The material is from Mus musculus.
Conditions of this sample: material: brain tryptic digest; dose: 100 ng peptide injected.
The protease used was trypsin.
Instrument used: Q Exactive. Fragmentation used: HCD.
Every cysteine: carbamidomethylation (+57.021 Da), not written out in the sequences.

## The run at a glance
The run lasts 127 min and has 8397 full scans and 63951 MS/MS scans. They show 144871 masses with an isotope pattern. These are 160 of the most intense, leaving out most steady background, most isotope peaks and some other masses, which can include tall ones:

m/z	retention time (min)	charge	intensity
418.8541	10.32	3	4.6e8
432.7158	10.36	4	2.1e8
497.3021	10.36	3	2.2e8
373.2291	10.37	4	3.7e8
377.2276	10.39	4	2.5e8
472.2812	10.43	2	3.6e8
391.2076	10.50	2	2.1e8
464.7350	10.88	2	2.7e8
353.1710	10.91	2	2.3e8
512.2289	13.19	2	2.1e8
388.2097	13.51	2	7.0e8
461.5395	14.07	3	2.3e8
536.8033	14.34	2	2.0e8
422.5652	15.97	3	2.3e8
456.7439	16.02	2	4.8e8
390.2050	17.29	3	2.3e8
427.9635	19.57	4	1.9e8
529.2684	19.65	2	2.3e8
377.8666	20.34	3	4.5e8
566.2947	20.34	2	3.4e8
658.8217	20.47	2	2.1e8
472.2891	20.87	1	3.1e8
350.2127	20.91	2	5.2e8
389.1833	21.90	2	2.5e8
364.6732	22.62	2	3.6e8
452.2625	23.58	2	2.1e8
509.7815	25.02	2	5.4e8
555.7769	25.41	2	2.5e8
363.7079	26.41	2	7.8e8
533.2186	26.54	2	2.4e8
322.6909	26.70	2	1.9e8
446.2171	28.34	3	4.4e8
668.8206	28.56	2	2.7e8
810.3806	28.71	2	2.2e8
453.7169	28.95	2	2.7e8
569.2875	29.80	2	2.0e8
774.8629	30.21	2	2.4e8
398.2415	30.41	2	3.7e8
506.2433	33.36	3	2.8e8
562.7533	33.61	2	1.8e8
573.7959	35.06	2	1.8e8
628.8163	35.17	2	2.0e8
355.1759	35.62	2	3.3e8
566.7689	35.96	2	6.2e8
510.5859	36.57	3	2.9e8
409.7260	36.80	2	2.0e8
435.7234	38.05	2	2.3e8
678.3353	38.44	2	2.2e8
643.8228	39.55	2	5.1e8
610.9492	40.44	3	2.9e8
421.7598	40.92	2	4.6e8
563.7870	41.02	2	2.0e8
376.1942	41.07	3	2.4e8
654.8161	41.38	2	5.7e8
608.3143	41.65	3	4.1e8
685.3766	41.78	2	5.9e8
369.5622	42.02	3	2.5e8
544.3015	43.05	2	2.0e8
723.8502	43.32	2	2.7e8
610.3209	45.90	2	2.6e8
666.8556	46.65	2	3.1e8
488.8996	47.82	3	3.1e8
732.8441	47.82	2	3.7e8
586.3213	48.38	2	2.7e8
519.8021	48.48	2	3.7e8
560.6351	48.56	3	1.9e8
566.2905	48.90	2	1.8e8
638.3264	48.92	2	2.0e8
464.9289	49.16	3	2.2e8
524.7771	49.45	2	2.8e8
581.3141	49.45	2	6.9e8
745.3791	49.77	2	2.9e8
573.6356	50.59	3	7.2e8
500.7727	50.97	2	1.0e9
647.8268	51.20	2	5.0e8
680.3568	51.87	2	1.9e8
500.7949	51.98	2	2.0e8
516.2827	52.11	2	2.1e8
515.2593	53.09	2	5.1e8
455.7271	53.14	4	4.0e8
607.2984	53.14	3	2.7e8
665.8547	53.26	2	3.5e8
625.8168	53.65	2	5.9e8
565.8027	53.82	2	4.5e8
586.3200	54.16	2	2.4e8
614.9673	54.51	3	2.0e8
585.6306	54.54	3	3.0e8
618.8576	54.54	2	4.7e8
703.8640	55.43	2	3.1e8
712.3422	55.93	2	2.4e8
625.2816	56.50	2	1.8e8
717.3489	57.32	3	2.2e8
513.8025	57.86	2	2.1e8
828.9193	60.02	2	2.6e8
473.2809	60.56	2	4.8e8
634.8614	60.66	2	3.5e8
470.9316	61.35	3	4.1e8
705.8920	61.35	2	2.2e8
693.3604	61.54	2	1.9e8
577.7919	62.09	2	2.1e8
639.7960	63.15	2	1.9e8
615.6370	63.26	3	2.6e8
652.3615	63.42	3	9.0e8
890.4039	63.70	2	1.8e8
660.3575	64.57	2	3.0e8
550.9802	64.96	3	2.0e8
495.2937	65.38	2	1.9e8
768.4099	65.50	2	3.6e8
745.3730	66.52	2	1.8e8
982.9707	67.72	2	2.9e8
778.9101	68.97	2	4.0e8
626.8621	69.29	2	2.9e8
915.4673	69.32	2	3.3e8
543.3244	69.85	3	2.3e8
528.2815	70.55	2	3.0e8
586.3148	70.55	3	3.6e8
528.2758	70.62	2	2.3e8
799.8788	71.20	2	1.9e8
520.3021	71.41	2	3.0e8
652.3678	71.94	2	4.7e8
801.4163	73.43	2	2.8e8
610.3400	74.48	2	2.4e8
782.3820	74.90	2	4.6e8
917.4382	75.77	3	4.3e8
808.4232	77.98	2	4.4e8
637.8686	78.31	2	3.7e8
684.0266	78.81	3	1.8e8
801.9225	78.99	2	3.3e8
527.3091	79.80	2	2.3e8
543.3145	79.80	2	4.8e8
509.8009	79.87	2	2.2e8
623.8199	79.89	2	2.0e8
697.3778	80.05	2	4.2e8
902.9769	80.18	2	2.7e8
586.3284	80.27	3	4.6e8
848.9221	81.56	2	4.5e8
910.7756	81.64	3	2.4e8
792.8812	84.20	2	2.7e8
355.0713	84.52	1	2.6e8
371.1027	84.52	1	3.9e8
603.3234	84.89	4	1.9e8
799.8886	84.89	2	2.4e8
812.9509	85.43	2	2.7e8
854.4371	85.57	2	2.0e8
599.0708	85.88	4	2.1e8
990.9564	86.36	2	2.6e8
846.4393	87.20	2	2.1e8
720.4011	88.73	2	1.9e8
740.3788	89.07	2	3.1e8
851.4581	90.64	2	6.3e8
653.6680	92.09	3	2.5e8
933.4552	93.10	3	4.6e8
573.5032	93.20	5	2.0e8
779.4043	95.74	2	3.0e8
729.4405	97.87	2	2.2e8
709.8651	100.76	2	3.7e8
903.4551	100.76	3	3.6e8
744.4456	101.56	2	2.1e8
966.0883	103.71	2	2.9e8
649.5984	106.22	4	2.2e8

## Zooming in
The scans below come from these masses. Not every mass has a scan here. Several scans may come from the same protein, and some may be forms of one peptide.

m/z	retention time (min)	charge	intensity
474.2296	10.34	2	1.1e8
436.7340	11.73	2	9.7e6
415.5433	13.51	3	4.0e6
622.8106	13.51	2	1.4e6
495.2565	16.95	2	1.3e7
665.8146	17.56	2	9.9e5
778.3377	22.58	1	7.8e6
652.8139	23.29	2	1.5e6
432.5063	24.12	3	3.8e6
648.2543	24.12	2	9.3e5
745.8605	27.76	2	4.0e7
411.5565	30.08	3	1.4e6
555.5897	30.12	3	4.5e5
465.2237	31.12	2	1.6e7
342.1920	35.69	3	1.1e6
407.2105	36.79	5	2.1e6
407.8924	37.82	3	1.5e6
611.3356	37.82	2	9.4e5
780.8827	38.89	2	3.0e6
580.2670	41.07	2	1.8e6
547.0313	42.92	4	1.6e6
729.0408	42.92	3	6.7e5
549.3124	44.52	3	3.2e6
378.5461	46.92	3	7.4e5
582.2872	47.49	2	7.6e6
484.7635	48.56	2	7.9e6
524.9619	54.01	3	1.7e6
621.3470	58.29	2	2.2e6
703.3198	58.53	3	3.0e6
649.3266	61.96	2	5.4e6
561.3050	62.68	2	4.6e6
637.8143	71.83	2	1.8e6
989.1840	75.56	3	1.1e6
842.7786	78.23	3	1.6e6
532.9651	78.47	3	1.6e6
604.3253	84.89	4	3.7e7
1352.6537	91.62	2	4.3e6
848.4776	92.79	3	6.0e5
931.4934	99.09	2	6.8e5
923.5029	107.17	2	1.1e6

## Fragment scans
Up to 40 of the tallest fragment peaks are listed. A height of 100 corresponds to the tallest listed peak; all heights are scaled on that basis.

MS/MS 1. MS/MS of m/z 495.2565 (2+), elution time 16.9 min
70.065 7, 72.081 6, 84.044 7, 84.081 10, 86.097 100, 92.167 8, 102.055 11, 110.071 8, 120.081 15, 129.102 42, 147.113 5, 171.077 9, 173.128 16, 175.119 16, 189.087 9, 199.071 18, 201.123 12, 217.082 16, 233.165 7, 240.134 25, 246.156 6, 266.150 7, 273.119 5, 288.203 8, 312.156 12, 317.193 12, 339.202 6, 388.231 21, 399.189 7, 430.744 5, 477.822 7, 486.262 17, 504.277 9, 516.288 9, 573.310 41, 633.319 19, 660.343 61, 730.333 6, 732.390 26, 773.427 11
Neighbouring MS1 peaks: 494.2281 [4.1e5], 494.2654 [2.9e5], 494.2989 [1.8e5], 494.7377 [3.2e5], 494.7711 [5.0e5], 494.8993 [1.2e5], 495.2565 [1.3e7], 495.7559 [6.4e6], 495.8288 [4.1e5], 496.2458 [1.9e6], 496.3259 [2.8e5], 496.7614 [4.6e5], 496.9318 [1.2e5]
Annotated peaks:
175.119,y1 +R
246.156,y2 +A
317.193,y3 +A
388.231,y4 +A
516.288,y5 +Q
573.310,y6 +G
660.343,y7 +S
773.427,y8 +L
217.082,b2 +ES
199.071,b2-H2O
312.156,b3-H2O
399.189,b4-H2O
102.055,a1
189.087,a2
173.128,int. SL-CO
201.123,int. SL
273.119,int. SGQ
84.044,Imm-E-H2O
86.097,Imm-L/I
Assignment: ESLSGQAAAR
Match probability: 90%
Next best: TDLRNNEK [5%]
The evidence is split between these peptides.
Protein: Cytochrome b-c1 complex subunit Rieske, mitochondrial (Uqcrfs1, Q9CR68)

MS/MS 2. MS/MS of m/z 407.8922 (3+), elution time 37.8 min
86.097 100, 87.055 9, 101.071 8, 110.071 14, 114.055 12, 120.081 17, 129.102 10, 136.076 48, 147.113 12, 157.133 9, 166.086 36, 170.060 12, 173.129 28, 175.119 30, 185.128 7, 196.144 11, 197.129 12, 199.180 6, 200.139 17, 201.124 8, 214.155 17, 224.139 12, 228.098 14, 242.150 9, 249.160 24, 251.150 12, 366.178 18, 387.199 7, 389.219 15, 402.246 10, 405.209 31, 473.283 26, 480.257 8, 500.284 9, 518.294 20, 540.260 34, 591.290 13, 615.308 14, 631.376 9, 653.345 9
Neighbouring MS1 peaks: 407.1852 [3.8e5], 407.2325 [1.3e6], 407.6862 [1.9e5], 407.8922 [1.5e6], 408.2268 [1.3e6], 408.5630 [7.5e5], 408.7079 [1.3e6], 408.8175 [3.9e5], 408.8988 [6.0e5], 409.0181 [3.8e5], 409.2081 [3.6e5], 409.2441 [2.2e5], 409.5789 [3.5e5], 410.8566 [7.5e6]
Annotated peaks:
175.119,y1 +R
405.209,y3 +TE
518.294,y4 +L
631.376,y5 +L
251.150,b2 +IH
366.178,b3 +D
591.290,b5 +PQ
387.199,y3-H2O
500.284,y4-H2O
86.097,Imm-L/I
101.071,Imm-Q
110.071,Imm-H
Assignment: IHDPQLLTER
Match probability: 99%
Protein: Aspartate--tRNA ligase, cytoplasmic (Dars1, Q922B2)

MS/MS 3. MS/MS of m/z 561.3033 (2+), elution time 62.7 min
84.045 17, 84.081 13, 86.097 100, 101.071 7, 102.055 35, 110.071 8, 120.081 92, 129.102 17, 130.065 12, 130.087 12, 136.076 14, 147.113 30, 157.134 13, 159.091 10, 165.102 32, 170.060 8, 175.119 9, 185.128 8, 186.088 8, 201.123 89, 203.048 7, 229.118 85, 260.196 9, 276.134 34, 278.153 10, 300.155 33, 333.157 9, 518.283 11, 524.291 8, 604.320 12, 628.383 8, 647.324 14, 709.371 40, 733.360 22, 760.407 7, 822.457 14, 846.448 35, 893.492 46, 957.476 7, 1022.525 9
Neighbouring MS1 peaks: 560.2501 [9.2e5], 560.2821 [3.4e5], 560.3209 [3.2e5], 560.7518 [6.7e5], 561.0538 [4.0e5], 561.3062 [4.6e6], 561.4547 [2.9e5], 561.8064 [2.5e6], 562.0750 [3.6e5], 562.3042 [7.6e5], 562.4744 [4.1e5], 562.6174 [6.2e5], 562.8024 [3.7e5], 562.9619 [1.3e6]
Annotated peaks:
147.113,y1 +K
278.153,y2 +M
524.291,y4 +FV
709.371,y6 +GQ
822.457,y7 +L
893.492,y8 +A
1022.525,y9 +E
229.118,b2 +VE
300.155,b3 +A
129.102,y1-H2O
130.087,y1-NH3
201.123,a2
157.134,int. AL-CO
185.128,int. AL
186.088,int. GQ
276.134,int. QF
333.157,int. GQF
84.045,Imm-E-H2O
84.081,Imm-K-NH3
86.097,Imm-L/I
101.071,Imm-Q
102.055,Imm-E
120.081,Imm-F
Assignment: VEALGQFVMK
Match probability: 99%
Protein: Guanine nucleotide-binding protein subunit beta-5 (Gnb5, P62881)

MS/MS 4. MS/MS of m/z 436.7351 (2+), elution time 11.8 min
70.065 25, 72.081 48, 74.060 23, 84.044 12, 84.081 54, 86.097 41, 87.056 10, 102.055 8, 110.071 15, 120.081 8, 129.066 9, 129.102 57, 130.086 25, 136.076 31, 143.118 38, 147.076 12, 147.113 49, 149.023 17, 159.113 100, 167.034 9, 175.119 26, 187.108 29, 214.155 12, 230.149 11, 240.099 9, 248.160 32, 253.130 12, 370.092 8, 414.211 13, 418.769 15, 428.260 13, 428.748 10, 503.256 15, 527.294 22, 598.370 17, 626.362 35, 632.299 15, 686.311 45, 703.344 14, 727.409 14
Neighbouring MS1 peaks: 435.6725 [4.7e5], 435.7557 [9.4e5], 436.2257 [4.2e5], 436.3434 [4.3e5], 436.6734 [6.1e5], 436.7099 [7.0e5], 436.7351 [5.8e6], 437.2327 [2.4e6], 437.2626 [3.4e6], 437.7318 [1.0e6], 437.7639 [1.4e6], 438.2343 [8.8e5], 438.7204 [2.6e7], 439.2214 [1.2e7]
Annotated peaks:
175.119,y1 +R
414.211,y3-NH3
240.099,b2-H2O
102.055,a1
84.044,Imm-E-H2O
86.097,Imm-L/I
Assignment: EQLAQQR
Match probability: 35%
Next best: QEQALQR [10%]; something unlisted [55%]
The evidence is split between these peptides.
Protein: Protein bassoon (Bsn, O88737), if the peptide is right

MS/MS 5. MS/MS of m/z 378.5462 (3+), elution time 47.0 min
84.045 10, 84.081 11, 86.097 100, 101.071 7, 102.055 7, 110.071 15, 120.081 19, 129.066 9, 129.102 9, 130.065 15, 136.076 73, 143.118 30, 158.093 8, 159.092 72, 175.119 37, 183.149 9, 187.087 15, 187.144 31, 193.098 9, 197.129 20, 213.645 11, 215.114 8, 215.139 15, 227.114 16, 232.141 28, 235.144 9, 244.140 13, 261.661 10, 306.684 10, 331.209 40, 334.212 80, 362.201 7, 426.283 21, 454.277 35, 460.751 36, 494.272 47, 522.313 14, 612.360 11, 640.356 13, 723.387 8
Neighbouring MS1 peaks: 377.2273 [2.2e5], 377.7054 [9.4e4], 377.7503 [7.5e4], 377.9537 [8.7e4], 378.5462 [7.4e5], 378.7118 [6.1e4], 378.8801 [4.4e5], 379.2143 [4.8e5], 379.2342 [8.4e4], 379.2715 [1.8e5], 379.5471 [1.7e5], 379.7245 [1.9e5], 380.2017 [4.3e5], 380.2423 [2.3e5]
Annotated peaks:
175.119,y1 +R
232.141,y2 +G
331.209,y3 +V
494.272,y4 +Y
244.140,b2 +SR
454.277,b4 +PI
640.356,b5 +W
158.093,y1-NH3
215.114,y2-NH3
227.114,b2-NH3
426.283,a4
612.360,a5
86.097,Imm-L/I
136.076,Imm-Y
159.092,Imm-W
Assignment: SRPIWYVGR
Match probability: 99%
Protein: 2-oxoglutarate dehydrogenase-like, mitochondrial (Ogdhl, B2RXT3)

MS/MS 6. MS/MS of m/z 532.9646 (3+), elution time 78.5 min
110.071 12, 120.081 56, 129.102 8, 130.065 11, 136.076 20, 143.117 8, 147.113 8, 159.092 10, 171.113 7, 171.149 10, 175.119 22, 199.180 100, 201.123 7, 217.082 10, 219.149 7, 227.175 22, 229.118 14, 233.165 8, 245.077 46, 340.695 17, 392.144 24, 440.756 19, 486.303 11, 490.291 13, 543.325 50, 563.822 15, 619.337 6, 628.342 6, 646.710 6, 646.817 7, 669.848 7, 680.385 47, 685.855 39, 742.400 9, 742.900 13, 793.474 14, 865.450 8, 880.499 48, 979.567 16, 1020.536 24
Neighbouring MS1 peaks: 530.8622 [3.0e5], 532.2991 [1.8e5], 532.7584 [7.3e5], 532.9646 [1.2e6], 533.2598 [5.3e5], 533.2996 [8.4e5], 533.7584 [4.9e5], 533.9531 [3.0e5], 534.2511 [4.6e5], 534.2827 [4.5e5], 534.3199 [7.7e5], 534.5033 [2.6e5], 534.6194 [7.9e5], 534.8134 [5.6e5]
Annotated peaks:
175.119,y1 +R
486.303,y4 +PTL
543.325,y5 +G
680.385,y6 +H
340.695,y6²⁺
793.474,y7 +L
880.499,y8 +S
440.756,y8²⁺
979.567,y9 +V
490.291,y9²⁺
563.822,y10²⁺ +F
628.342,y11²⁺ +E
685.855,y12²⁺ +D
742.400,y13²⁺ +L
227.175,b2 +LL
619.337,y11-H2O²⁺
199.180,a2
201.123,int. SL
217.082,int. DE-CO
229.118,int. LD
245.077,int. DE
392.144,int. DEF
110.071,Imm-H
120.081,Imm-F
742.900,y13²⁺ isotope
Assignment: LLDEFVSLHGPTLR
Match probability: 99%
Protein: Tubulin--tyrosine ligase-like protein 12 (Ttll12, Q3UDE2)

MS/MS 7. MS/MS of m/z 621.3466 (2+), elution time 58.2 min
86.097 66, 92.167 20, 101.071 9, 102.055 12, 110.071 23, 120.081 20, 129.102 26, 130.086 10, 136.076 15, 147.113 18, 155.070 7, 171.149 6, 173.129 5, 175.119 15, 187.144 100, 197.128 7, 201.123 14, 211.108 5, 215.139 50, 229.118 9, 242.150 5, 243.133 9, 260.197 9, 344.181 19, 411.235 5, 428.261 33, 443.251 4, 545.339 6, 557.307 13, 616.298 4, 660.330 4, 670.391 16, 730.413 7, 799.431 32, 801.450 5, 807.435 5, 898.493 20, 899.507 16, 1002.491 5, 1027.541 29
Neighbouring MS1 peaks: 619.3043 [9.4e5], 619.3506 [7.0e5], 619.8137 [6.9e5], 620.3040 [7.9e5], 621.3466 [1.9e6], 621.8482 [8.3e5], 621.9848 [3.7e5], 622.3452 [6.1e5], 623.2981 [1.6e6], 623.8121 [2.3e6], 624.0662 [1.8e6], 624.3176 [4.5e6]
Annotated peaks:
175.119,y1 +R
428.261,y4 +PGV
557.307,y5 +E
670.391,y6 +I
799.431,y7 +E
898.493,y8 +V
1027.541,y9 +E
215.139,b2 +TL
344.181,b3 +E
443.251,b4 +V
411.235,y4-NH3
197.128,b2-H2O
187.144,a2
201.123,int. EV-CO
211.108,int. EV-H2O
229.118,int. EV
243.133,int. LE
86.097,Imm-L/I
102.055,Imm-E
Assignment: TLEVEIEPGVR
Match probability: 99%
Protein: DnaJ homolog subfamily B member 11 (Dnajb11, Q99KV1)

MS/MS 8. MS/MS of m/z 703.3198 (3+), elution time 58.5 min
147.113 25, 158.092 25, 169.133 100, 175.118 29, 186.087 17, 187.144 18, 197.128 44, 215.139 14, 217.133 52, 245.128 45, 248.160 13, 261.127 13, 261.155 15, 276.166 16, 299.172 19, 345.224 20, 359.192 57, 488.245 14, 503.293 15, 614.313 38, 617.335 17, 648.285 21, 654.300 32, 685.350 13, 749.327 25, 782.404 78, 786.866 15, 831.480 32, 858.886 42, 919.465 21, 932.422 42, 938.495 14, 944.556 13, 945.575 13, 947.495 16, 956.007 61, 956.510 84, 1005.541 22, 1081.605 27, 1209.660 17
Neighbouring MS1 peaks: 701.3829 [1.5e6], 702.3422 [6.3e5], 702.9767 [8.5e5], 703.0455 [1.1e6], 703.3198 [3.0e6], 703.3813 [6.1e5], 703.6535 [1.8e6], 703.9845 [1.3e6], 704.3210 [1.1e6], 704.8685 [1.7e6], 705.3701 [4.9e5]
Annotated peaks:
147.113,y1 +K
359.192,y3 +PD
614.313,y6 +PSA
685.350,y7 +A
782.404,y8 +P
919.465,y9 +H
786.866,y15²⁺
858.886,y17²⁺ +GS
932.422,y18²⁺ +F
654.300,y19³⁺ +P
245.128,b2 +FP
217.133,a2
Assignment: FPFGSSCTGTFHPAPSAPDK
Match probability: 90%
Protein: Protein bassoon (Bsn, O88737)

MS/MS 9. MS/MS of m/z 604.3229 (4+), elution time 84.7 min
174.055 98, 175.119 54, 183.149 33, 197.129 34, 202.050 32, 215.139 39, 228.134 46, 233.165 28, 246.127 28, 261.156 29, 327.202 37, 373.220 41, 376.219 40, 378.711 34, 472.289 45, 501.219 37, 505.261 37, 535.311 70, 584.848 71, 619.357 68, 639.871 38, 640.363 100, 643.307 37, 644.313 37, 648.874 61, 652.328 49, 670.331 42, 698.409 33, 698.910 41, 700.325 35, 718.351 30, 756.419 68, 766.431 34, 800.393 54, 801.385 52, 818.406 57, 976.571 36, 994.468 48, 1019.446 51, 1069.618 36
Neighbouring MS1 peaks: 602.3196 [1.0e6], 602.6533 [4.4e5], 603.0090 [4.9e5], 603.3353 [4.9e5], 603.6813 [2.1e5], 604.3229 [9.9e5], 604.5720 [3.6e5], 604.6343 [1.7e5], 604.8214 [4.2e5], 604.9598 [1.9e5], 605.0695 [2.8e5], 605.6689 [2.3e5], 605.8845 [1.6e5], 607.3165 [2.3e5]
Annotated peaks:
175.119,y1 +R
373.220,y3 +PT
472.289,y4 +V
619.357,y5 +F
756.419,y6 +H
378.711,y6²⁺
1069.618,y9 +SLL
535.311,y9²⁺
584.848,y10²⁺ +V
648.874,y11²⁺ +Q
698.409,y12²⁺ +V
643.307,b5
700.325,b6 +G
1019.446,b8 +TW(diox)
228.134,y4-NH3²⁺
639.871,y11-H2O²⁺
640.363,y11-NH3²⁺
501.219,b8-H2O²⁺
197.129,int. VP
327.202,int. VQV
698.910,y12²⁺ isotope
Assignment: LREDEGTW(diox)VQVSLLHFVPTR
Match probability: 90%
Protein: Myelin-associated glycoprotein (Mag, P20917)

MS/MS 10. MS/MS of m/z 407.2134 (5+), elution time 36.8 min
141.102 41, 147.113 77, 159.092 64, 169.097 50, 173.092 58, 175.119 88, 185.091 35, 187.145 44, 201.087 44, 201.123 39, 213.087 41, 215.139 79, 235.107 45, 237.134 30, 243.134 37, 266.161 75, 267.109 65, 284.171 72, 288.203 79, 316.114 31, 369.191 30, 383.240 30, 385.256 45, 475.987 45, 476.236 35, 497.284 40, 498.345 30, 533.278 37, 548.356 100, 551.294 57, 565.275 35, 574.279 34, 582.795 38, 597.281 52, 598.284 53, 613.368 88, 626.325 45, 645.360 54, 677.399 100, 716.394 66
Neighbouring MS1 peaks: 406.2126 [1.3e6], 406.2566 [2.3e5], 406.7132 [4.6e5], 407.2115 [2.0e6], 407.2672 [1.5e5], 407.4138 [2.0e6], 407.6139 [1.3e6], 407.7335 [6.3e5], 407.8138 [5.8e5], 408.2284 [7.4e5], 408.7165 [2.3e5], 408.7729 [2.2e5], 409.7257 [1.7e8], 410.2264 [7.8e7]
Annotated peaks:
147.113,y1 +K
284.171,y2 +H
383.240,y3 +V
497.284,y4 +N
626.325,y5 +E
243.134,b2 +IE
266.161,y2-H2O
215.139,a2
159.092,Imm-W
Assignment: IETWHKPDLGTQENVHK
Match probability: 90%
Protein: Phosphatidylinositol transfer protein alpha isoform (Pitpna, P53810)

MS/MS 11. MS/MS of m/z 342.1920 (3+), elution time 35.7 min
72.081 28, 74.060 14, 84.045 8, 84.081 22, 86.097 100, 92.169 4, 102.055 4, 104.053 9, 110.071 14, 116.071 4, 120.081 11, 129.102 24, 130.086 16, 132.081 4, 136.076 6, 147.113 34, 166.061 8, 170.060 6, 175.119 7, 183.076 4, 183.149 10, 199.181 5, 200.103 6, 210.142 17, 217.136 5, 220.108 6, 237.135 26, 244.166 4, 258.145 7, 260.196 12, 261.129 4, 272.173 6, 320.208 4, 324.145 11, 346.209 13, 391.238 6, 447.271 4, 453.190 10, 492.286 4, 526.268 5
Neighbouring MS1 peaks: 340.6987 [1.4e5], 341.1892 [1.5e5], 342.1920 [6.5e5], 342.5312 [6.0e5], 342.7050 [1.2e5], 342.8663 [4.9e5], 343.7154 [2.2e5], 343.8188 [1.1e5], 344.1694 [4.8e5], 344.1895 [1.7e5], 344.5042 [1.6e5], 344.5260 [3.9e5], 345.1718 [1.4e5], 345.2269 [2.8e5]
Annotated peaks:
147.113,y1 +K
74.060,y1²⁺
346.209,y3 +AQ
324.145,b2 +WH
453.190,b3 +E
129.102,y1-H2O
130.086,y1-NH3
258.145,y2-NH3
200.103,int. AQ
84.045,Imm-E-H2O
84.081,Imm-K-NH3
86.097,Imm-L/I
102.055,Imm-E
110.071,Imm-H
Assignment: WHELLAQK
Match probability: 95%
Protein: Acid ceramidase (Asah1, Q9WV54)

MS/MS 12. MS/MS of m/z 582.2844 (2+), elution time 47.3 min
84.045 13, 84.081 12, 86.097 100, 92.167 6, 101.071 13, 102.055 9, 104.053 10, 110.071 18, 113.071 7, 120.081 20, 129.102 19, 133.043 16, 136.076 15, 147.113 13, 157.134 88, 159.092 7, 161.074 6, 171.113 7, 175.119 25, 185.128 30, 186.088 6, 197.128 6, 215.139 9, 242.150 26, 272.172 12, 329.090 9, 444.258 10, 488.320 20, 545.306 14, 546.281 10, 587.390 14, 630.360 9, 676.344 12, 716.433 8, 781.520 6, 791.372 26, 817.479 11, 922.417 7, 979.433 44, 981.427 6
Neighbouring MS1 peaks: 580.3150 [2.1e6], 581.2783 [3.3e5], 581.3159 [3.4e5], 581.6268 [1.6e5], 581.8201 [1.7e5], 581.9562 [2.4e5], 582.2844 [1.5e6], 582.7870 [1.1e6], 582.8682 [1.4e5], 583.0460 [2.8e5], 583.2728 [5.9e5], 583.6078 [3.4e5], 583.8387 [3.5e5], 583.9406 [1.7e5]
Annotated peaks:
175.119,y1 +R
272.172,y2 +P
444.258,y4 +TA
545.306,y5 +T
676.344,y6 +M
791.372,y7 +D
922.417,y8 +M
979.433,y9 +G
185.128,b2 +AL
242.150,b3 +G
157.134,a2
171.113,int. LG
86.097,Imm-L/I
104.053,Imm-M
Assignment: ALGMDMTTAPR
Match probability: 99%
Protein: Protein bassoon (Bsn, O88737)

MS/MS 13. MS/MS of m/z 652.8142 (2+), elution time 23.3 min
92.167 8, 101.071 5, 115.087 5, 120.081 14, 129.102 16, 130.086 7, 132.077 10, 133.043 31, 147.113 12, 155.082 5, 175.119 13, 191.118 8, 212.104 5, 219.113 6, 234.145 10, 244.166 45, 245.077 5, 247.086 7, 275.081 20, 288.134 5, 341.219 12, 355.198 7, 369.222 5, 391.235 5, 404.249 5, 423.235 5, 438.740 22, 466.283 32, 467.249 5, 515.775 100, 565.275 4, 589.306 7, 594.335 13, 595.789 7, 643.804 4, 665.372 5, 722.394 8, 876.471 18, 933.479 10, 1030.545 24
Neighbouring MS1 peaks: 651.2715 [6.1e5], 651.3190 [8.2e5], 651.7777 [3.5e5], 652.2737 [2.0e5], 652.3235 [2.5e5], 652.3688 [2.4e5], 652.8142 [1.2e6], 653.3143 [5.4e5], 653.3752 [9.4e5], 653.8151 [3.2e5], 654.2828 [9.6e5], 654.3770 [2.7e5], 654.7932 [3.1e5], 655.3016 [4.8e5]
Annotated peaks:
175.119,y1 +R
369.222,y3 +PP
466.283,y4 +P
594.335,y6 +GA
665.372,y7 +A
722.394,y8 +G
876.471,y10 +PG
438.740,y10²⁺
933.479,y11 +G
467.249,y11²⁺
1030.545,y12 +P
515.775,y12²⁺
595.789,y13²⁺ +C
275.081,b3 +GGC
247.086,a3
643.804,precursor-H2O²⁺
155.082,int. PG
212.104,int. GPG
133.043,Imm-C(cam)
Assignment: GGCPGPGGAGAPPPR
Match probability: 99%
Protein: Phosphatidate cytidylyltransferase 1 (Cds1, P98191)

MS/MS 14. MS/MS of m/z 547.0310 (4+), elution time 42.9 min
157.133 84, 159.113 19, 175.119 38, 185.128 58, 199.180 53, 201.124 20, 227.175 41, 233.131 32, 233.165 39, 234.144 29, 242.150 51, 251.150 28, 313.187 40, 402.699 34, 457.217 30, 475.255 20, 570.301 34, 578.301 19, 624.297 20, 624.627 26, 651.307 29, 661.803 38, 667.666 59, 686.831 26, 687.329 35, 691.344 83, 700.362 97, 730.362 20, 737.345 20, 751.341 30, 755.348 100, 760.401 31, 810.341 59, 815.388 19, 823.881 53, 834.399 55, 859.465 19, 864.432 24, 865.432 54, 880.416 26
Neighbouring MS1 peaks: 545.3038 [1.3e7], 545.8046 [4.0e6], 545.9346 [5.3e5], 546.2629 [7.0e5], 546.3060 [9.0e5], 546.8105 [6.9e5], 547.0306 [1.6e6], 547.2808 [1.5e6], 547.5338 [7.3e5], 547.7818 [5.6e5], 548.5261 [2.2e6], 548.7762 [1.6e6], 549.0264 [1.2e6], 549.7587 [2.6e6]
Annotated peaks:
475.255,y4
700.362,y6 +PQ
815.388,y7 +D
755.348,y13²⁺
823.881,y14²⁺ +H
880.416,y15²⁺ +L
667.666,y17³⁺ +LQ
691.344,y18³⁺ +A
185.128,b2 +LA
157.133,a2
313.187,int. ALQ
Assignment: LALQLHPDRNPDDPQAQEK
Match probability: 90%
Protein: DnaJ homolog subfamily B member 11 (Dnajb11, Q99KV1)

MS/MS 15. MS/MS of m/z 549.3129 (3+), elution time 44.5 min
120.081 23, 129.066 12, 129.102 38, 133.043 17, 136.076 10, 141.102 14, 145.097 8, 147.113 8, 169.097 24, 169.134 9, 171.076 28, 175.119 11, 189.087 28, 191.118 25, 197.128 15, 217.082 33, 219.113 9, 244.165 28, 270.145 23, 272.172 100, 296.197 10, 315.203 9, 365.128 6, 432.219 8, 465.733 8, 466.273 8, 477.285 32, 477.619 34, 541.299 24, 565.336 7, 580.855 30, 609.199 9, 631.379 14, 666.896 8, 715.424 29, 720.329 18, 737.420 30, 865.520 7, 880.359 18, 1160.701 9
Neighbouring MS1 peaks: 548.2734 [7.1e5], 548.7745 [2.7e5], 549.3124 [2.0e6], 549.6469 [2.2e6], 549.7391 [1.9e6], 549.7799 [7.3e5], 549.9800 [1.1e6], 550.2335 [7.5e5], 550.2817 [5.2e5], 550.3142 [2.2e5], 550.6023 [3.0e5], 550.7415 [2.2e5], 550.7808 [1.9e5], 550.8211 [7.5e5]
Annotated peaks:
147.113,y1 +K
244.165,y2 +P
315.203,y3 +A
541.299,y5 +PE
737.420,y7 +PV
865.520,y8 +K
1160.701,y11 +PVV
580.855,y11²⁺
631.379,y12²⁺ +T
666.896,y13²⁺ +A
715.424,y14²⁺ +P
477.285,y14³⁺
217.082,b2 +TD
129.102,y1-H2O
189.087,a2
270.145,int. PAT
296.197,int. PVV
565.336,int. PATPVV
477.619,y14³⁺ isotope
Assignment: TDPATPVVKPVPEAPK
Match probability: 99%
Protein: Protein bassoon (Bsn, O88737)

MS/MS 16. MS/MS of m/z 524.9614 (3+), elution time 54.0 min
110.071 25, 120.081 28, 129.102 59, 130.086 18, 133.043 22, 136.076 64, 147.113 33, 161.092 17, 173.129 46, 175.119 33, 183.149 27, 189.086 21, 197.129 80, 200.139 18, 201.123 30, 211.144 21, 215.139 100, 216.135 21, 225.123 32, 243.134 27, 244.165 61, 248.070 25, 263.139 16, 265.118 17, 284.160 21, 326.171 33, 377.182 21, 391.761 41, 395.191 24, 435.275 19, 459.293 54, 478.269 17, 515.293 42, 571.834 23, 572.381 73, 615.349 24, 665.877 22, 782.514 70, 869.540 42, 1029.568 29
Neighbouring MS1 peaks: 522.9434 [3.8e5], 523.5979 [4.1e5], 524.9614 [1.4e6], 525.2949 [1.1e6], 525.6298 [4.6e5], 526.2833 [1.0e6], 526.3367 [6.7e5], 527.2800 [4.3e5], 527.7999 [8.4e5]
Annotated peaks:
147.113,y1 +K
244.165,y2 +P
459.293,y4 +SK
572.381,y5 +I
782.514,y7 +PI
391.761,y7²⁺
869.540,y8 +S
435.275,y8²⁺
1029.568,y9 +C
515.293,y9²⁺
571.834,y10²⁺ +I
615.349,y11²⁺ +S
665.877,y12²⁺ +T
243.134,b2 +EL
129.102,y1-H2O
130.086,y1-NH3
225.123,b2-H2O
326.171,b3-H2O
215.139,a2
161.092,int. TS-CO
173.129,int. SI-CO
183.149,int. PI-CO
189.086,int. TS
201.123,int. SI
211.144,int. PI
216.135,int. SK
248.070,int. CS
133.043,Imm-C(cam)
Assignment: ELTSICSPIISKPK
Match probability: 99%
Protein: Heat shock 70 kDa protein 4 (Hspa4, Q61316)

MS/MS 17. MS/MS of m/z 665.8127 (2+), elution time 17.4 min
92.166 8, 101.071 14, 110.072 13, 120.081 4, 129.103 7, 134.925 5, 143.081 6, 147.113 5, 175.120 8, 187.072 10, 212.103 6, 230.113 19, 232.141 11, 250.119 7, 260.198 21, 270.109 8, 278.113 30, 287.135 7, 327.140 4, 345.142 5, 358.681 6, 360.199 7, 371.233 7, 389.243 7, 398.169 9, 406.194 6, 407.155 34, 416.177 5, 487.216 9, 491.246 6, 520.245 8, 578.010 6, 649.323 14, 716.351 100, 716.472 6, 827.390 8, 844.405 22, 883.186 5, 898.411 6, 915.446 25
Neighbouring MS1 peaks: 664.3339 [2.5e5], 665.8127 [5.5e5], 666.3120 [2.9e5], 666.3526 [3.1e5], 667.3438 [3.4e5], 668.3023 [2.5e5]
Annotated peaks:
175.120,y1 +R
232.141,y2 +G
360.199,y3 +Q
491.246,y4 +M
716.351,y6 +PQ
358.681,y6²⁺
844.405,y7 +Q
915.446,y8 +A
187.072,b2 +AD
416.177,b4 +TQ
487.216,b5 +A
827.390,y7-NH3
898.411,y8-NH3
270.109,b3-H2O
398.169,b4-H2O
212.103,int. TQ-H2O
230.113,int. TQ
345.142,int. DTQ
101.071,Imm-Q
Assignment: ADTQAQPQMQGR
Match probability: 99%
Protein: Protein bassoon (Bsn, O88737)

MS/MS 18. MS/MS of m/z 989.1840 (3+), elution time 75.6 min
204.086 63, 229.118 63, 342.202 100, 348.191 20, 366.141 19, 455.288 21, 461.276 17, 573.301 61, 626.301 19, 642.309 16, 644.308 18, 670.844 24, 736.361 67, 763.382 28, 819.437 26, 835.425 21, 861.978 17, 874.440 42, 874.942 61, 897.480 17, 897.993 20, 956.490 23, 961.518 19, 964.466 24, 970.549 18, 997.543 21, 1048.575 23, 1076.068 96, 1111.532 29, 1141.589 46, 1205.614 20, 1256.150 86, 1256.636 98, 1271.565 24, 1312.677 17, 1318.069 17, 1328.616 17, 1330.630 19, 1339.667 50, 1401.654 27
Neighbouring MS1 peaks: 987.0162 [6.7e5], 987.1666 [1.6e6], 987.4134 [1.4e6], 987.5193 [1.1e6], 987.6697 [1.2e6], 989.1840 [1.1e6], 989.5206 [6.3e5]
Annotated peaks:
763.382,y7
1339.667,y13
819.437,y16²⁺ +GLK
897.480,y18²⁺ +GV
961.518,y19²⁺ +Q
1076.068,y22²⁺ +GTA
1141.589,y23²⁺ +M
1205.614,y24²⁺ +Q
1256.150,y25²⁺ +T
1312.677,y26²⁺ +I
229.118,b2 +DI
342.202,b3 +L
455.288,b4 +I
956.490,b9-NH3
Assignment: DILITQMGTAQGVGLKPGPVPEPGAEPHR
Match probability: 90%
Protein: Protein bassoon (Bsn, O88737)

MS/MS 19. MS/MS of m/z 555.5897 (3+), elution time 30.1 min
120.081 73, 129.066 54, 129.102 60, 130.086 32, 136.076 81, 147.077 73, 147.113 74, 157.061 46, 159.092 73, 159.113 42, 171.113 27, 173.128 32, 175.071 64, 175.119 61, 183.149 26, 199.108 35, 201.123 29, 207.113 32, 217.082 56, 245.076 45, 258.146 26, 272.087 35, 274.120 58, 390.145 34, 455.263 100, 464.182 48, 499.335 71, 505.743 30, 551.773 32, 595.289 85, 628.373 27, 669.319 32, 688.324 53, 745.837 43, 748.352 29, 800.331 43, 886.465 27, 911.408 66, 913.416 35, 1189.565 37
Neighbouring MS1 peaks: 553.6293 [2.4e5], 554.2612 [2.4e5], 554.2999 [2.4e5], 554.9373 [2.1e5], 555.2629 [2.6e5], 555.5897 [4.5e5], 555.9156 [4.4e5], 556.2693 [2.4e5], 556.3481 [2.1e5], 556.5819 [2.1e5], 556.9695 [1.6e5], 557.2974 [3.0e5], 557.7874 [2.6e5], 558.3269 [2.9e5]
Annotated peaks:
147.113,y1 +K
499.335,y4 +PVR
628.373,y5 +E
886.465,y7 +EE
551.773,y9²⁺ +SE
1189.565,y10 +S
595.289,y10²⁺
688.324,y11²⁺ +W
745.837,y12²⁺ +D
175.071,b2 +SS
129.102,y1-H2O
130.086,y1-NH3
157.061,b2-H2O
272.087,b3-H2O
147.077,a2
217.082,int. SE
274.120,int. WS
159.092,Imm-W
Assignment: SSDWSSEEEEPVRK
Match probability: 99%
Protein: Atlastin-1 (Atl1, Q8BH66)

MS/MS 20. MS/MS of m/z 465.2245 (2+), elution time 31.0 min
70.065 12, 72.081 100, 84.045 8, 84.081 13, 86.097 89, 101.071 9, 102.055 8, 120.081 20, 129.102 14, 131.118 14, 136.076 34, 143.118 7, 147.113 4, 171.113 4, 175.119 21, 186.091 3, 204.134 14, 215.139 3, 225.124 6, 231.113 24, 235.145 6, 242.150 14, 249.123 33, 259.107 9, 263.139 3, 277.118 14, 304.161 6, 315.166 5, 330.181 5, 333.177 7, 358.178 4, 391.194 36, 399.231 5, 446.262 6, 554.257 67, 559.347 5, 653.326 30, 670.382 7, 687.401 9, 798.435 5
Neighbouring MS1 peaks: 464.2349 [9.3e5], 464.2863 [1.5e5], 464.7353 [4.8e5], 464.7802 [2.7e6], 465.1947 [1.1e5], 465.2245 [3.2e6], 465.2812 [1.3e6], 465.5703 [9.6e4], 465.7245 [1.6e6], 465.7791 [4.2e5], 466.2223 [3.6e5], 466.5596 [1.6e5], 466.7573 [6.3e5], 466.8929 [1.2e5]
Annotated peaks:
175.119,y1 +R
304.161,y2 +E
391.194,y3 +S
554.257,y4 +Y
653.326,y5 +V
277.118,b2 +EF
259.107,b2-H2O
358.178,b3-H2O
102.055,a1
249.123,a2
235.145,int. VY-CO
263.139,int. VY
72.081,Imm-V
84.045,Imm-E-H2O
120.081,Imm-F
136.076,Imm-Y
Assignment: EFVYSER
Match probability: 99%
Protein: Myelin-associated glycoprotein (Mag, P20917)

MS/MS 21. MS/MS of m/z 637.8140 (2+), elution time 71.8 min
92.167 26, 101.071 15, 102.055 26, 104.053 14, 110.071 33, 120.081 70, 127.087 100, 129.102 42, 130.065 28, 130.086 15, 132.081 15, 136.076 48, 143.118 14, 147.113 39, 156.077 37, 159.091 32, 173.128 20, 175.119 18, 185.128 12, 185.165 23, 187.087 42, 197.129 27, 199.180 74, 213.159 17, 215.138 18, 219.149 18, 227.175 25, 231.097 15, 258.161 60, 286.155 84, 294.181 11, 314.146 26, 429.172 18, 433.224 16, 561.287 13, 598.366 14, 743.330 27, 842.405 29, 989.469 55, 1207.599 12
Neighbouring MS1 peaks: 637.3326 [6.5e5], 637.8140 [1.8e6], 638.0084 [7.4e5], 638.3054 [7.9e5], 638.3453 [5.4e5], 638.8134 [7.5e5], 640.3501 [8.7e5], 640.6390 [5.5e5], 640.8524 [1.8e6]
Annotated peaks:
156.077,y1 +H
314.146,y3 +GT
429.172,y4 +D
743.330,y7 +SNI
842.405,y8 +V
989.469,y9 +F
286.155,b2 +VW
433.224,b3 +F
258.161,a2
110.071,Imm-H
120.081,Imm-F
159.091,Imm-W
Assignment: VWFVSNIDGTH
Match probability: 99%
Protein: Glucose-6-phosphate isomerase (Gpi, P06745)

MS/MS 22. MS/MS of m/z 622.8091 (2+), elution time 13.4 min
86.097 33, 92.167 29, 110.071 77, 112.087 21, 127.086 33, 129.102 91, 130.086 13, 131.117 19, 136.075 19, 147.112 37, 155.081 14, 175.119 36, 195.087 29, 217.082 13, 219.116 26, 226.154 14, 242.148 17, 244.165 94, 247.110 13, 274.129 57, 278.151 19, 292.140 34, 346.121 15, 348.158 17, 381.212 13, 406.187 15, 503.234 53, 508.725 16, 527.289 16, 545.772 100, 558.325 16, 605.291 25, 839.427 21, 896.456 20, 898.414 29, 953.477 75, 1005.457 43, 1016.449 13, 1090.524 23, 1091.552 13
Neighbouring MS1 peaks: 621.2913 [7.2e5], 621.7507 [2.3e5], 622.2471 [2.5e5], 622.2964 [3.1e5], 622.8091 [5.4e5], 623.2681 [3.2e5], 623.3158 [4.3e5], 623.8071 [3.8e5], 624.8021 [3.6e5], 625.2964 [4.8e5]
Annotated peaks:
175.119,y1 +R
527.289,y5
839.427,y8 +PSQ
896.456,y9 +G
953.477,y10 +G
1090.524,y11 +H
545.772,y11²⁺
155.081,b2 +GP
292.140,b3 +H
406.187,b5 +GG
503.234,b6 +P
274.129,b3-H2O
898.414,b10-H2O
127.086,a2
195.087,int. HG
110.071,Imm-H
112.087,Imm-R-NH3
Assignment: GPHGGPSQPTGPR
Match probability: 99%
Protein: Protein bassoon (Bsn, O88737)

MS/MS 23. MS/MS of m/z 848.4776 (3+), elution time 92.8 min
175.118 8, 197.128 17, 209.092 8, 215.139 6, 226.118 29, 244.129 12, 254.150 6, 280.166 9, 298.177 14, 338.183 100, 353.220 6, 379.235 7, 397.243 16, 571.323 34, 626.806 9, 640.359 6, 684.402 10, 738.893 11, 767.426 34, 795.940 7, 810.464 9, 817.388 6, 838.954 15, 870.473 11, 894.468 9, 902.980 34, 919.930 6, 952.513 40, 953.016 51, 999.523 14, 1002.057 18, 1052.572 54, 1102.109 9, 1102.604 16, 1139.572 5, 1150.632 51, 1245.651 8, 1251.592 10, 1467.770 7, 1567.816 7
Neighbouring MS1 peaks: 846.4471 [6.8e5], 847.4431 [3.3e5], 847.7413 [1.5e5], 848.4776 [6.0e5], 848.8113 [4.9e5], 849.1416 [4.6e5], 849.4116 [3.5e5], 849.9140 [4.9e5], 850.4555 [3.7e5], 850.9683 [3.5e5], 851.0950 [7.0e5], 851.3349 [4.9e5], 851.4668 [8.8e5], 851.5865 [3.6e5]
Annotated peaks:
175.118,y1 +R
338.183,y2 +Y
738.893,y13²⁺
838.954,y15²⁺ +SI
902.980,y16²⁺ +Q
952.513,y17²⁺ +V
1002.057,y18²⁺ +V
1052.572,y19²⁺ +T
1102.109,y20²⁺ +V
1150.632,y21²⁺ +P
767.426,y21³⁺
244.129,b2 +DK
640.359,b6
894.468,y16-NH3²⁺
226.118,b2-H2O
197.128,int. PV
215.139,int. TL
280.166,int. PVT-H2O
298.177,int. PVT
397.243,int. PVTV
953.016,y17²⁺ isotope
1102.604,y20²⁺ isotope
Assignment: DKPVTVVQSIGTEVIGTLRPDYR
Match probability: 90%
Protein: Hepatic and glial cell adhesion molecule (Hepacam, Q640R3)

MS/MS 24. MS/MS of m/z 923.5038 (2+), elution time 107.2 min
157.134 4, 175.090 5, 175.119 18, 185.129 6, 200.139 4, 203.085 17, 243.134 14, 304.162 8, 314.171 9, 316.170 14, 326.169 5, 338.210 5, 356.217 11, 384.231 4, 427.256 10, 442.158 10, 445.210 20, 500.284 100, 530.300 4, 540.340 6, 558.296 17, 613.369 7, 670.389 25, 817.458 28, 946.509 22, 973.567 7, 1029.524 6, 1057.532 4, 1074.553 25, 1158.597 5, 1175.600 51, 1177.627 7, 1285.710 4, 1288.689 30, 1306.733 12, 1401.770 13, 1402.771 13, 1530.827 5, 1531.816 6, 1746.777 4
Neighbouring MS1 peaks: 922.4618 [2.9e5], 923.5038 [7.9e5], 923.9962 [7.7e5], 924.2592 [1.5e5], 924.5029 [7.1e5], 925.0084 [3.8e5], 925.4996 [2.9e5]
Annotated peaks:
175.119,y1 +R
304.162,y2 +E
500.284,y4 +PV
613.369,y5 +I
670.389,y6 +G
817.458,y7 +F
946.509,y8 +E
1074.553,y9 +Q
1175.600,y10 +T
1288.689,y11 +L
1401.770,y12 +L
1530.827,y13 +E
203.085,b2 +MA
316.170,b3 +L
445.210,b4 +E
558.296,b5 +L
1029.524,b9
1057.532,y9-NH3
1158.597,b10-H2O
175.090,a2
530.300,a5
157.134,int. AL-CO
185.129,int. AL
243.134,int. LE
314.171,int. ALE
326.169,int. PVE
338.210,int. LEL-H2O
356.217,int. LEL
427.256,int. ALEL
1402.771,y12 isotope
Assignment: MALELLTQEFGIPVER
Match probability: 99%
Protein: Alanine--tRNA ligase, cytoplasmic (Aars1, Q8BGQ7)

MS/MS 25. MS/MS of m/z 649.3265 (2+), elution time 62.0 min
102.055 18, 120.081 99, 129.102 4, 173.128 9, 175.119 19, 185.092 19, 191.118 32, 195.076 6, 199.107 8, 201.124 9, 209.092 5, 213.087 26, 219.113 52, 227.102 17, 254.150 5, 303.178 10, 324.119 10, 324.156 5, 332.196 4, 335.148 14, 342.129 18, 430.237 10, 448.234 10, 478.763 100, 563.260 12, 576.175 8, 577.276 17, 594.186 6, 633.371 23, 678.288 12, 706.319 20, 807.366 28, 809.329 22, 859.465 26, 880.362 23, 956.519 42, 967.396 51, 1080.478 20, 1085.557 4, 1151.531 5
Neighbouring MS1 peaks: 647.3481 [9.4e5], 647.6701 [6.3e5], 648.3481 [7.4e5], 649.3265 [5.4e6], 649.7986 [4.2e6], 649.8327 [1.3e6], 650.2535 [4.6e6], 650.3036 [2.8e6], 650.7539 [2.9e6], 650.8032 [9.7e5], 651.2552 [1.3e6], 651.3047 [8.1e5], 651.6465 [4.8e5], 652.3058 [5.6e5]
Annotated peaks:
175.119,y1 +R
633.371,y5
859.465,y7 +PE
430.237,y7²⁺
956.519,y8 +P
478.763,y8²⁺
1085.557,y9 +E
213.087,b2 +DP
342.129,b3 +E
195.076,b2-H2O
324.119,b3-H2O
185.092,a2
199.107,int. PE-CO
209.092,int. PE-H2O
227.102,int. PE
324.156,int. PEP
102.055,Imm-E
120.081,Imm-F
Assignment: DPEPPEPLTFR
Match probability: 99%
Protein: Protein bassoon (Bsn, O88737)
Likely interfering peptide: FALSAMDMEQR/2 at m/z 649.80, with b2 219.113, y2 303.178, b3 332.196, y4 563.260, y5 678.288, y6 809.329, y7 880.362, y8 967.396, y9 1080.478

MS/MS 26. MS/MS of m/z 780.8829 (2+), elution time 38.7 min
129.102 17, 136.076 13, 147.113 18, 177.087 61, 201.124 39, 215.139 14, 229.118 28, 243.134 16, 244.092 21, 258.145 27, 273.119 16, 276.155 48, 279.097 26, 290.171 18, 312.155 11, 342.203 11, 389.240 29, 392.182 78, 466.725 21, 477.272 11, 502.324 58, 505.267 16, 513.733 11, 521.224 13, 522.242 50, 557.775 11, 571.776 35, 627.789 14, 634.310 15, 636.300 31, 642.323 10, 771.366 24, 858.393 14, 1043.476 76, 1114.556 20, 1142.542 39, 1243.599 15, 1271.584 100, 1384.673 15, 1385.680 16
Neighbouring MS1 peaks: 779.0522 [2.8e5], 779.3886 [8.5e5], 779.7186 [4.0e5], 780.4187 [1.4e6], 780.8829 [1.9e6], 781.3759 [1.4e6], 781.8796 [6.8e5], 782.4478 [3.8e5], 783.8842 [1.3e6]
Annotated peaks:
177.087,y2 +SA
290.171,y3 +I
642.323,b5
771.366,b6 +E
858.393,b7 +S
1043.476,b9 +GQ
522.242,b9²⁺
1142.542,b10 +V
571.776,b10²⁺
1271.584,b11 +E
636.300,b11²⁺
1384.673,b12 +I
513.733,b9-NH3²⁺
627.789,b11-NH3²⁺
1114.556,a10
1243.599,a11
201.124,int. IS
215.139,int. EI-CO
229.118,int. VE
243.134,int. EI
244.092,int. QD
273.119,int. SGQ
342.203,int. VEI
1385.680,b12 isotope
Assignment: IREQDESGQVEISA
Match probability: 99%
Protein: Hepatic and glial cell adhesion molecule (Hepacam, Q640R3)

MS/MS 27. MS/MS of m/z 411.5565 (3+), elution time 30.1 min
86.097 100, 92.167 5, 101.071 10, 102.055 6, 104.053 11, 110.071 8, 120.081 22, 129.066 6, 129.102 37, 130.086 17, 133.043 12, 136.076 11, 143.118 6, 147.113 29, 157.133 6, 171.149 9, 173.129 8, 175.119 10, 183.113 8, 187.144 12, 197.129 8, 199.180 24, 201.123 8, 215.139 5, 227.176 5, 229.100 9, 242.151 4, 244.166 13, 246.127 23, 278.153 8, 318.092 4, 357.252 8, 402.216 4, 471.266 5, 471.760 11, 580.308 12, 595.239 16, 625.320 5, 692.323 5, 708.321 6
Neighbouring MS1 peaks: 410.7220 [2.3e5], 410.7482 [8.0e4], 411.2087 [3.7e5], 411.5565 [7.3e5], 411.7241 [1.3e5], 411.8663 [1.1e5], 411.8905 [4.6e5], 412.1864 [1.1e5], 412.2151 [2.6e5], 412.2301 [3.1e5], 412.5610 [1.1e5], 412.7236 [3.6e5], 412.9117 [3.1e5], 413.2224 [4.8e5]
Annotated peaks:
147.113,y1 +K
357.252,y3 +PL
129.102,y1-H2O
130.086,y1-NH3
471.266,y8-H2O²⁺
471.760,y8-NH3²⁺
133.043,a1
246.127,a2
86.097,Imm-L/I
101.071,Imm-Q
Assignment: CLQSCVKPLK
Match probability: 30%
Next best: TLSSQGNTSPLK [25%]; something unlisted [45%]
The evidence is split between these peptides.
Protein: Glutaminase kidney isoform, mitochondrial (Gls, D3Z7P3), if the peptide is right

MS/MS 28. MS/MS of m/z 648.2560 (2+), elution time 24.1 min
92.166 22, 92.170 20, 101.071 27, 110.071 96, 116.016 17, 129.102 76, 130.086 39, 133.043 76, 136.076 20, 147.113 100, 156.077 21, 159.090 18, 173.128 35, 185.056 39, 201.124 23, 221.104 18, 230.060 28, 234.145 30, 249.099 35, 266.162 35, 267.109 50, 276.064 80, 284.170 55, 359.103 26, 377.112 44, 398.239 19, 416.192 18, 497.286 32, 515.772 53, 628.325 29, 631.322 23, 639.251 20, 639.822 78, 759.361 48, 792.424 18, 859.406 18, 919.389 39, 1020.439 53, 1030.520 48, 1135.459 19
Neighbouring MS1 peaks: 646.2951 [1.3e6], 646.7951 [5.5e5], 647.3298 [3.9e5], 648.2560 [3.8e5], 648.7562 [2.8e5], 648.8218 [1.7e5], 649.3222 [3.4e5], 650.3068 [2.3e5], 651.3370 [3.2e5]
Annotated peaks:
147.113,y1 +K
284.170,y2 +H
497.286,y4 +NV
628.325,y5 +M
759.361,y6 +M
919.389,y7 +C
1020.439,y8 +T
1135.459,y9 +D
276.064,b2 +CD
377.112,b3 +T
129.102,y1-H2O
130.086,y1-NH3
266.162,y2-H2O
359.103,b3-H2O
133.043,a1
639.251,precursor-H2O²⁺
110.071,Imm-H
Assignment: CDTCMMNVHK
Match probability: 99%
Protein: Protein kinase C beta type (Prkcb, P68404)

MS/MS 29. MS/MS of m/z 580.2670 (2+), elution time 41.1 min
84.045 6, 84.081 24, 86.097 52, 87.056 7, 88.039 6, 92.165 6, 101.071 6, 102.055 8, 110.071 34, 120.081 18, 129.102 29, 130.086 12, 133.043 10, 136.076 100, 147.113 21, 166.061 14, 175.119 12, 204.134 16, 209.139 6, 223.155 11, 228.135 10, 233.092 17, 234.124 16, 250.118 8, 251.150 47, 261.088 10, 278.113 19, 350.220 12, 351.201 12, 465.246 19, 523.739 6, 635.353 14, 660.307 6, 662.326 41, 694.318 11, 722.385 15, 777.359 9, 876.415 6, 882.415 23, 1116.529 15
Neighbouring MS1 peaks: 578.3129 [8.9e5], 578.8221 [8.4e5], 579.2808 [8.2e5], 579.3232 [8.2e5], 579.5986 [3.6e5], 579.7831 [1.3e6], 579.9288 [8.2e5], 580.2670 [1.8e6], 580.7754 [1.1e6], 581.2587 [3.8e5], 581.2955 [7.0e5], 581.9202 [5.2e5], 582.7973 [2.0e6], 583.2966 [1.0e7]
Annotated peaks:
147.113,y1 +K
204.134,y2 +G
351.201,y3 +F
465.246,y4 +N
635.353,y6 +GL
722.385,y7 +S
882.415,y8 +C
278.113,b2 +YN
129.102,y1-H2O
130.086,y1-NH3
261.088,b2-NH3
250.118,a2
228.135,int. LN
84.081,Imm-K-NH3
86.097,Imm-L/I
87.056,Imm-N
120.081,Imm-F
133.043,Imm-C(cam)
136.076,Imm-Y
Assignment: YNCSGLNFGK
Match probability: 99%
Protein: Thioredoxin-related transmembrane protein 2 (Tmx2, Q9D710)

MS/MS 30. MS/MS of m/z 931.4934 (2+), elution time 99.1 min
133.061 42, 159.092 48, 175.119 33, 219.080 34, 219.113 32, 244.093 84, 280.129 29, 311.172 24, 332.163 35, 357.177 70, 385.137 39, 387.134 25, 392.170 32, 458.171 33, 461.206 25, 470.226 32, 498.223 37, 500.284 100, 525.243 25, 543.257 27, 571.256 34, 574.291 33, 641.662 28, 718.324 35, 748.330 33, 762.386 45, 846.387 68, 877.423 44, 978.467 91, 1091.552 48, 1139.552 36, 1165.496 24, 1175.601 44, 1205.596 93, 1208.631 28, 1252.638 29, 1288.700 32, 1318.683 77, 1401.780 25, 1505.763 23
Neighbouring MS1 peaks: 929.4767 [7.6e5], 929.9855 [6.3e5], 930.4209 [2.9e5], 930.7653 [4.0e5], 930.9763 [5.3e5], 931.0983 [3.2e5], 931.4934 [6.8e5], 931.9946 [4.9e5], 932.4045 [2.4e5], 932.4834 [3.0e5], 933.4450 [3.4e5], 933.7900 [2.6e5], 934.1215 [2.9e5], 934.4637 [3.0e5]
Compared with scan 24, the neutral mass is about 15.98 Da heavier. Shared peaks include scan 24's y1, y4, y10, y11 and y12.
Annotated peaks:
175.119,y1 +R
500.284,y4 +PVE
1175.601,y10
1288.700,y11 +L
1401.780,y12 +L
219.080,b2 +M(ox)A
332.163,b3 +L
461.206,b4 +E
574.291,b5 +L
Assignment: M(ox)ALELLTQEFGIPVER
Match probability: 90%
Protein: Alanine--tRNA ligase, cytoplasmic (Aars1, Q8BGQ7)

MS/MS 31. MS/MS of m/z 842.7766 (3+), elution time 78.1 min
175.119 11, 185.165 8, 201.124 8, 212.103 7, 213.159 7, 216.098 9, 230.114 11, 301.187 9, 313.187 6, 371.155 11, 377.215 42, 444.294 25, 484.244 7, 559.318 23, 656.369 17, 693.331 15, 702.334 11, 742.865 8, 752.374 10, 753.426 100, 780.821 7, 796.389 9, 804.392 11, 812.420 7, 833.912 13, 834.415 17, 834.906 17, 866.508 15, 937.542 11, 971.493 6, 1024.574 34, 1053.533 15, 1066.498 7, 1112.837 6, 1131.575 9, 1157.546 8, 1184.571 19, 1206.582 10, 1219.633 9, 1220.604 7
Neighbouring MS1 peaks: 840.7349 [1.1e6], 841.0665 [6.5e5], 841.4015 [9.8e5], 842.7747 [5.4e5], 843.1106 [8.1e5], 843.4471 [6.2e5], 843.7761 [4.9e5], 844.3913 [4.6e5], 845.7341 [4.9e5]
Annotated peaks:
175.119,y1 +R
444.294,y4 +GLV
559.318,y5 +N(deam)
656.369,y6 +P
753.426,y7 +P
377.215,y7²⁺
866.508,y8 +L
937.542,y9 +A
1024.574,y10 +S
702.334,b13²⁺
693.331,b13-H2O²⁺
742.865,b14-H2O²⁺
185.165,int. LV-CO
201.124,int. SL
213.159,int. LV
216.098,int. SQ
Assignment: FSLYQHQGGLGSQVSALPPN(deam)GLVR
Match probability: 90%
Protein: Protein bassoon (Bsn, O88737)

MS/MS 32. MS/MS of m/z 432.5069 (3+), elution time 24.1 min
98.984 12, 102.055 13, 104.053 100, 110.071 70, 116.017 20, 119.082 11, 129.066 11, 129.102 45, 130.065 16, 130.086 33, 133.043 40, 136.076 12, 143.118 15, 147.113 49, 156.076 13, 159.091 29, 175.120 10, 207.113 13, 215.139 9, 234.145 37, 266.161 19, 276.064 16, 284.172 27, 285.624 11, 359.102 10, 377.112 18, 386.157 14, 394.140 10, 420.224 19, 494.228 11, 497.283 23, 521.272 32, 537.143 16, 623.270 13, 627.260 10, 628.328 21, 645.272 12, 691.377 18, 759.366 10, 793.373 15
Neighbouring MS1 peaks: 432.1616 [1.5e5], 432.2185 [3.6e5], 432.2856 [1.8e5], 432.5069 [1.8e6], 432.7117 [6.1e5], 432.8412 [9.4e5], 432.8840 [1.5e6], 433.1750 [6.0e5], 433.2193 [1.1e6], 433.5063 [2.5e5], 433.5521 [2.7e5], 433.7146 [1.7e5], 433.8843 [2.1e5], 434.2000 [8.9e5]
The same neutral mass as scan 28, at another charge and at about the same time. The peaks in common include scan 28's b2, b3, y1, y2, y4, y5 and y6.
Annotated peaks:
147.113,y1 +K
284.172,y2 +H
497.283,y4 +NV
628.328,y5 +M
759.366,y6 +M
276.064,b2 +CD
377.112,b3 +T
537.143,b4 +C
129.102,y1-H2O
130.086,y1-NH3
266.161,y2-H2O
359.102,b3-H2O
133.043,a1
104.053,Imm-M
110.071,Imm-H
Assignment: CDTCMMNVHK
Match probability: 99%
Protein: Protein kinase C beta type (Prkcb, P68404)

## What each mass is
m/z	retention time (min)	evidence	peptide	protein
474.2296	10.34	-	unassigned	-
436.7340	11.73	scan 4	EQLAQQR (only a guess)	Bsn, if the peptide is right
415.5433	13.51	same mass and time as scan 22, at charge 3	GPHGGPSQPTGPR	Bsn
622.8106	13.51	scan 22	GPHGGPSQPTGPR	Bsn
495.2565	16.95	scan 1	ESLSGQAAAR	Uqcrfs1
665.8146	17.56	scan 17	ADTQAQPQMQGR	Bsn
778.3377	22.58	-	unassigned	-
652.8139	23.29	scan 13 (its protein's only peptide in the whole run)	GGCPGPGGAGAPPPR	Cds1 (rests on one peptide)
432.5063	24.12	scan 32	CDTCMMNVHK	Prkcb
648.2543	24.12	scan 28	CDTCMMNVHK	Prkcb
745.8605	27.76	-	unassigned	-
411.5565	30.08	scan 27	CLQSCVKPLK (only a guess)	Gls, if the peptide is right
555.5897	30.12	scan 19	SSDWSSEEEEPVRK	Atl1
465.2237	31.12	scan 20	EFVYSER	Mag
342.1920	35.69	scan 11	WHELLAQK	Asah1
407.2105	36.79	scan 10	IETWHKPDLGTQENVHK	Pitpna
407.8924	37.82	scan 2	IHDPQLLTER	Dars1
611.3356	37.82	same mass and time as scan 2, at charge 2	IHDPQLLTER	Dars1
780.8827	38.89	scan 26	IREQDESGQVEISA	Hepacam
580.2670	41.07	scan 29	YNCSGLNFGK	Tmx2
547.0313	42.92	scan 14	LALQLHPDRNPDDPQAQEK	Dnajb11
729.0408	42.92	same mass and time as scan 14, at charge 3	LALQLHPDRNPDDPQAQEK	Dnajb11
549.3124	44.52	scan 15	TDPATPVVKPVPEAPK	Bsn
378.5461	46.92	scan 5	SRPIWYVGR	Ogdhl
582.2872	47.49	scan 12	ALGMDMTTAPR	Bsn
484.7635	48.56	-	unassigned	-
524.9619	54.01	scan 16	ELTSICSPIISKPK	Hspa4
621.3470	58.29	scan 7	TLEVEIEPGVR	Dnajb11
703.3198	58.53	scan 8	FPFGSSCTGTFHPAPSAPDK	Bsn
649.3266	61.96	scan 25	DPEPPEPLTFR	Bsn
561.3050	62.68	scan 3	VEALGQFVMK	Gnb5
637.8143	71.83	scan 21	VWFVSNIDGTH	Gpi
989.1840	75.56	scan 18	DILITQMGTAQGVGLKPGPVPEPGAEPHR	Bsn
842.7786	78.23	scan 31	FSLYQHQGGLGSQVSALPPN(deam)GLVR	Bsn
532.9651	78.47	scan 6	LLDEFVSLHGPTLR	Ttll12
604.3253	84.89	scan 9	LREDEGTW(diox)VQVSLLHFVPTR	Mag
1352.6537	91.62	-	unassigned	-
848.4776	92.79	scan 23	DKPVTVVQSIGTEVIGTLRPDYR	Hepacam
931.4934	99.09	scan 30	M(ox)ALELLTQEFGIPVER	Aars1
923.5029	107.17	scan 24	MALELLTQEFGIPVER	Aars1

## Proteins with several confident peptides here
- Scans 7 and 14: 2 peptides of DnaJ homolog subfamily B member 11 (Dnajb11, Q99KV1). These scans cover residues 48-66 and 207-217 of its 358 residues.
- Scans 8, 12, 15, 17, 18, 22, 25 and 31: 8 peptides of Protein bassoon (Bsn, O88737). These scans cover residues 222-232, 655-670, 1220-1232, 1820-1848, 1912-1931, 1951-1961, 2877-2900 and 3748-3759 of its 3942 residues. Scan 4 may belong here too.
- Scans 9 and 20: 2 peptides of Myelin-associated glycoprotein (Mag, P20917). These scans cover residues 189-208 and 459-465 of its 627 residues.
- Scans 23 and 26: 2 peptides of Hepatic and glial cell adhesion molecule (Hepacam, Q640R3). These scans cover residues 74-96 and 405-418 of its 418 residues.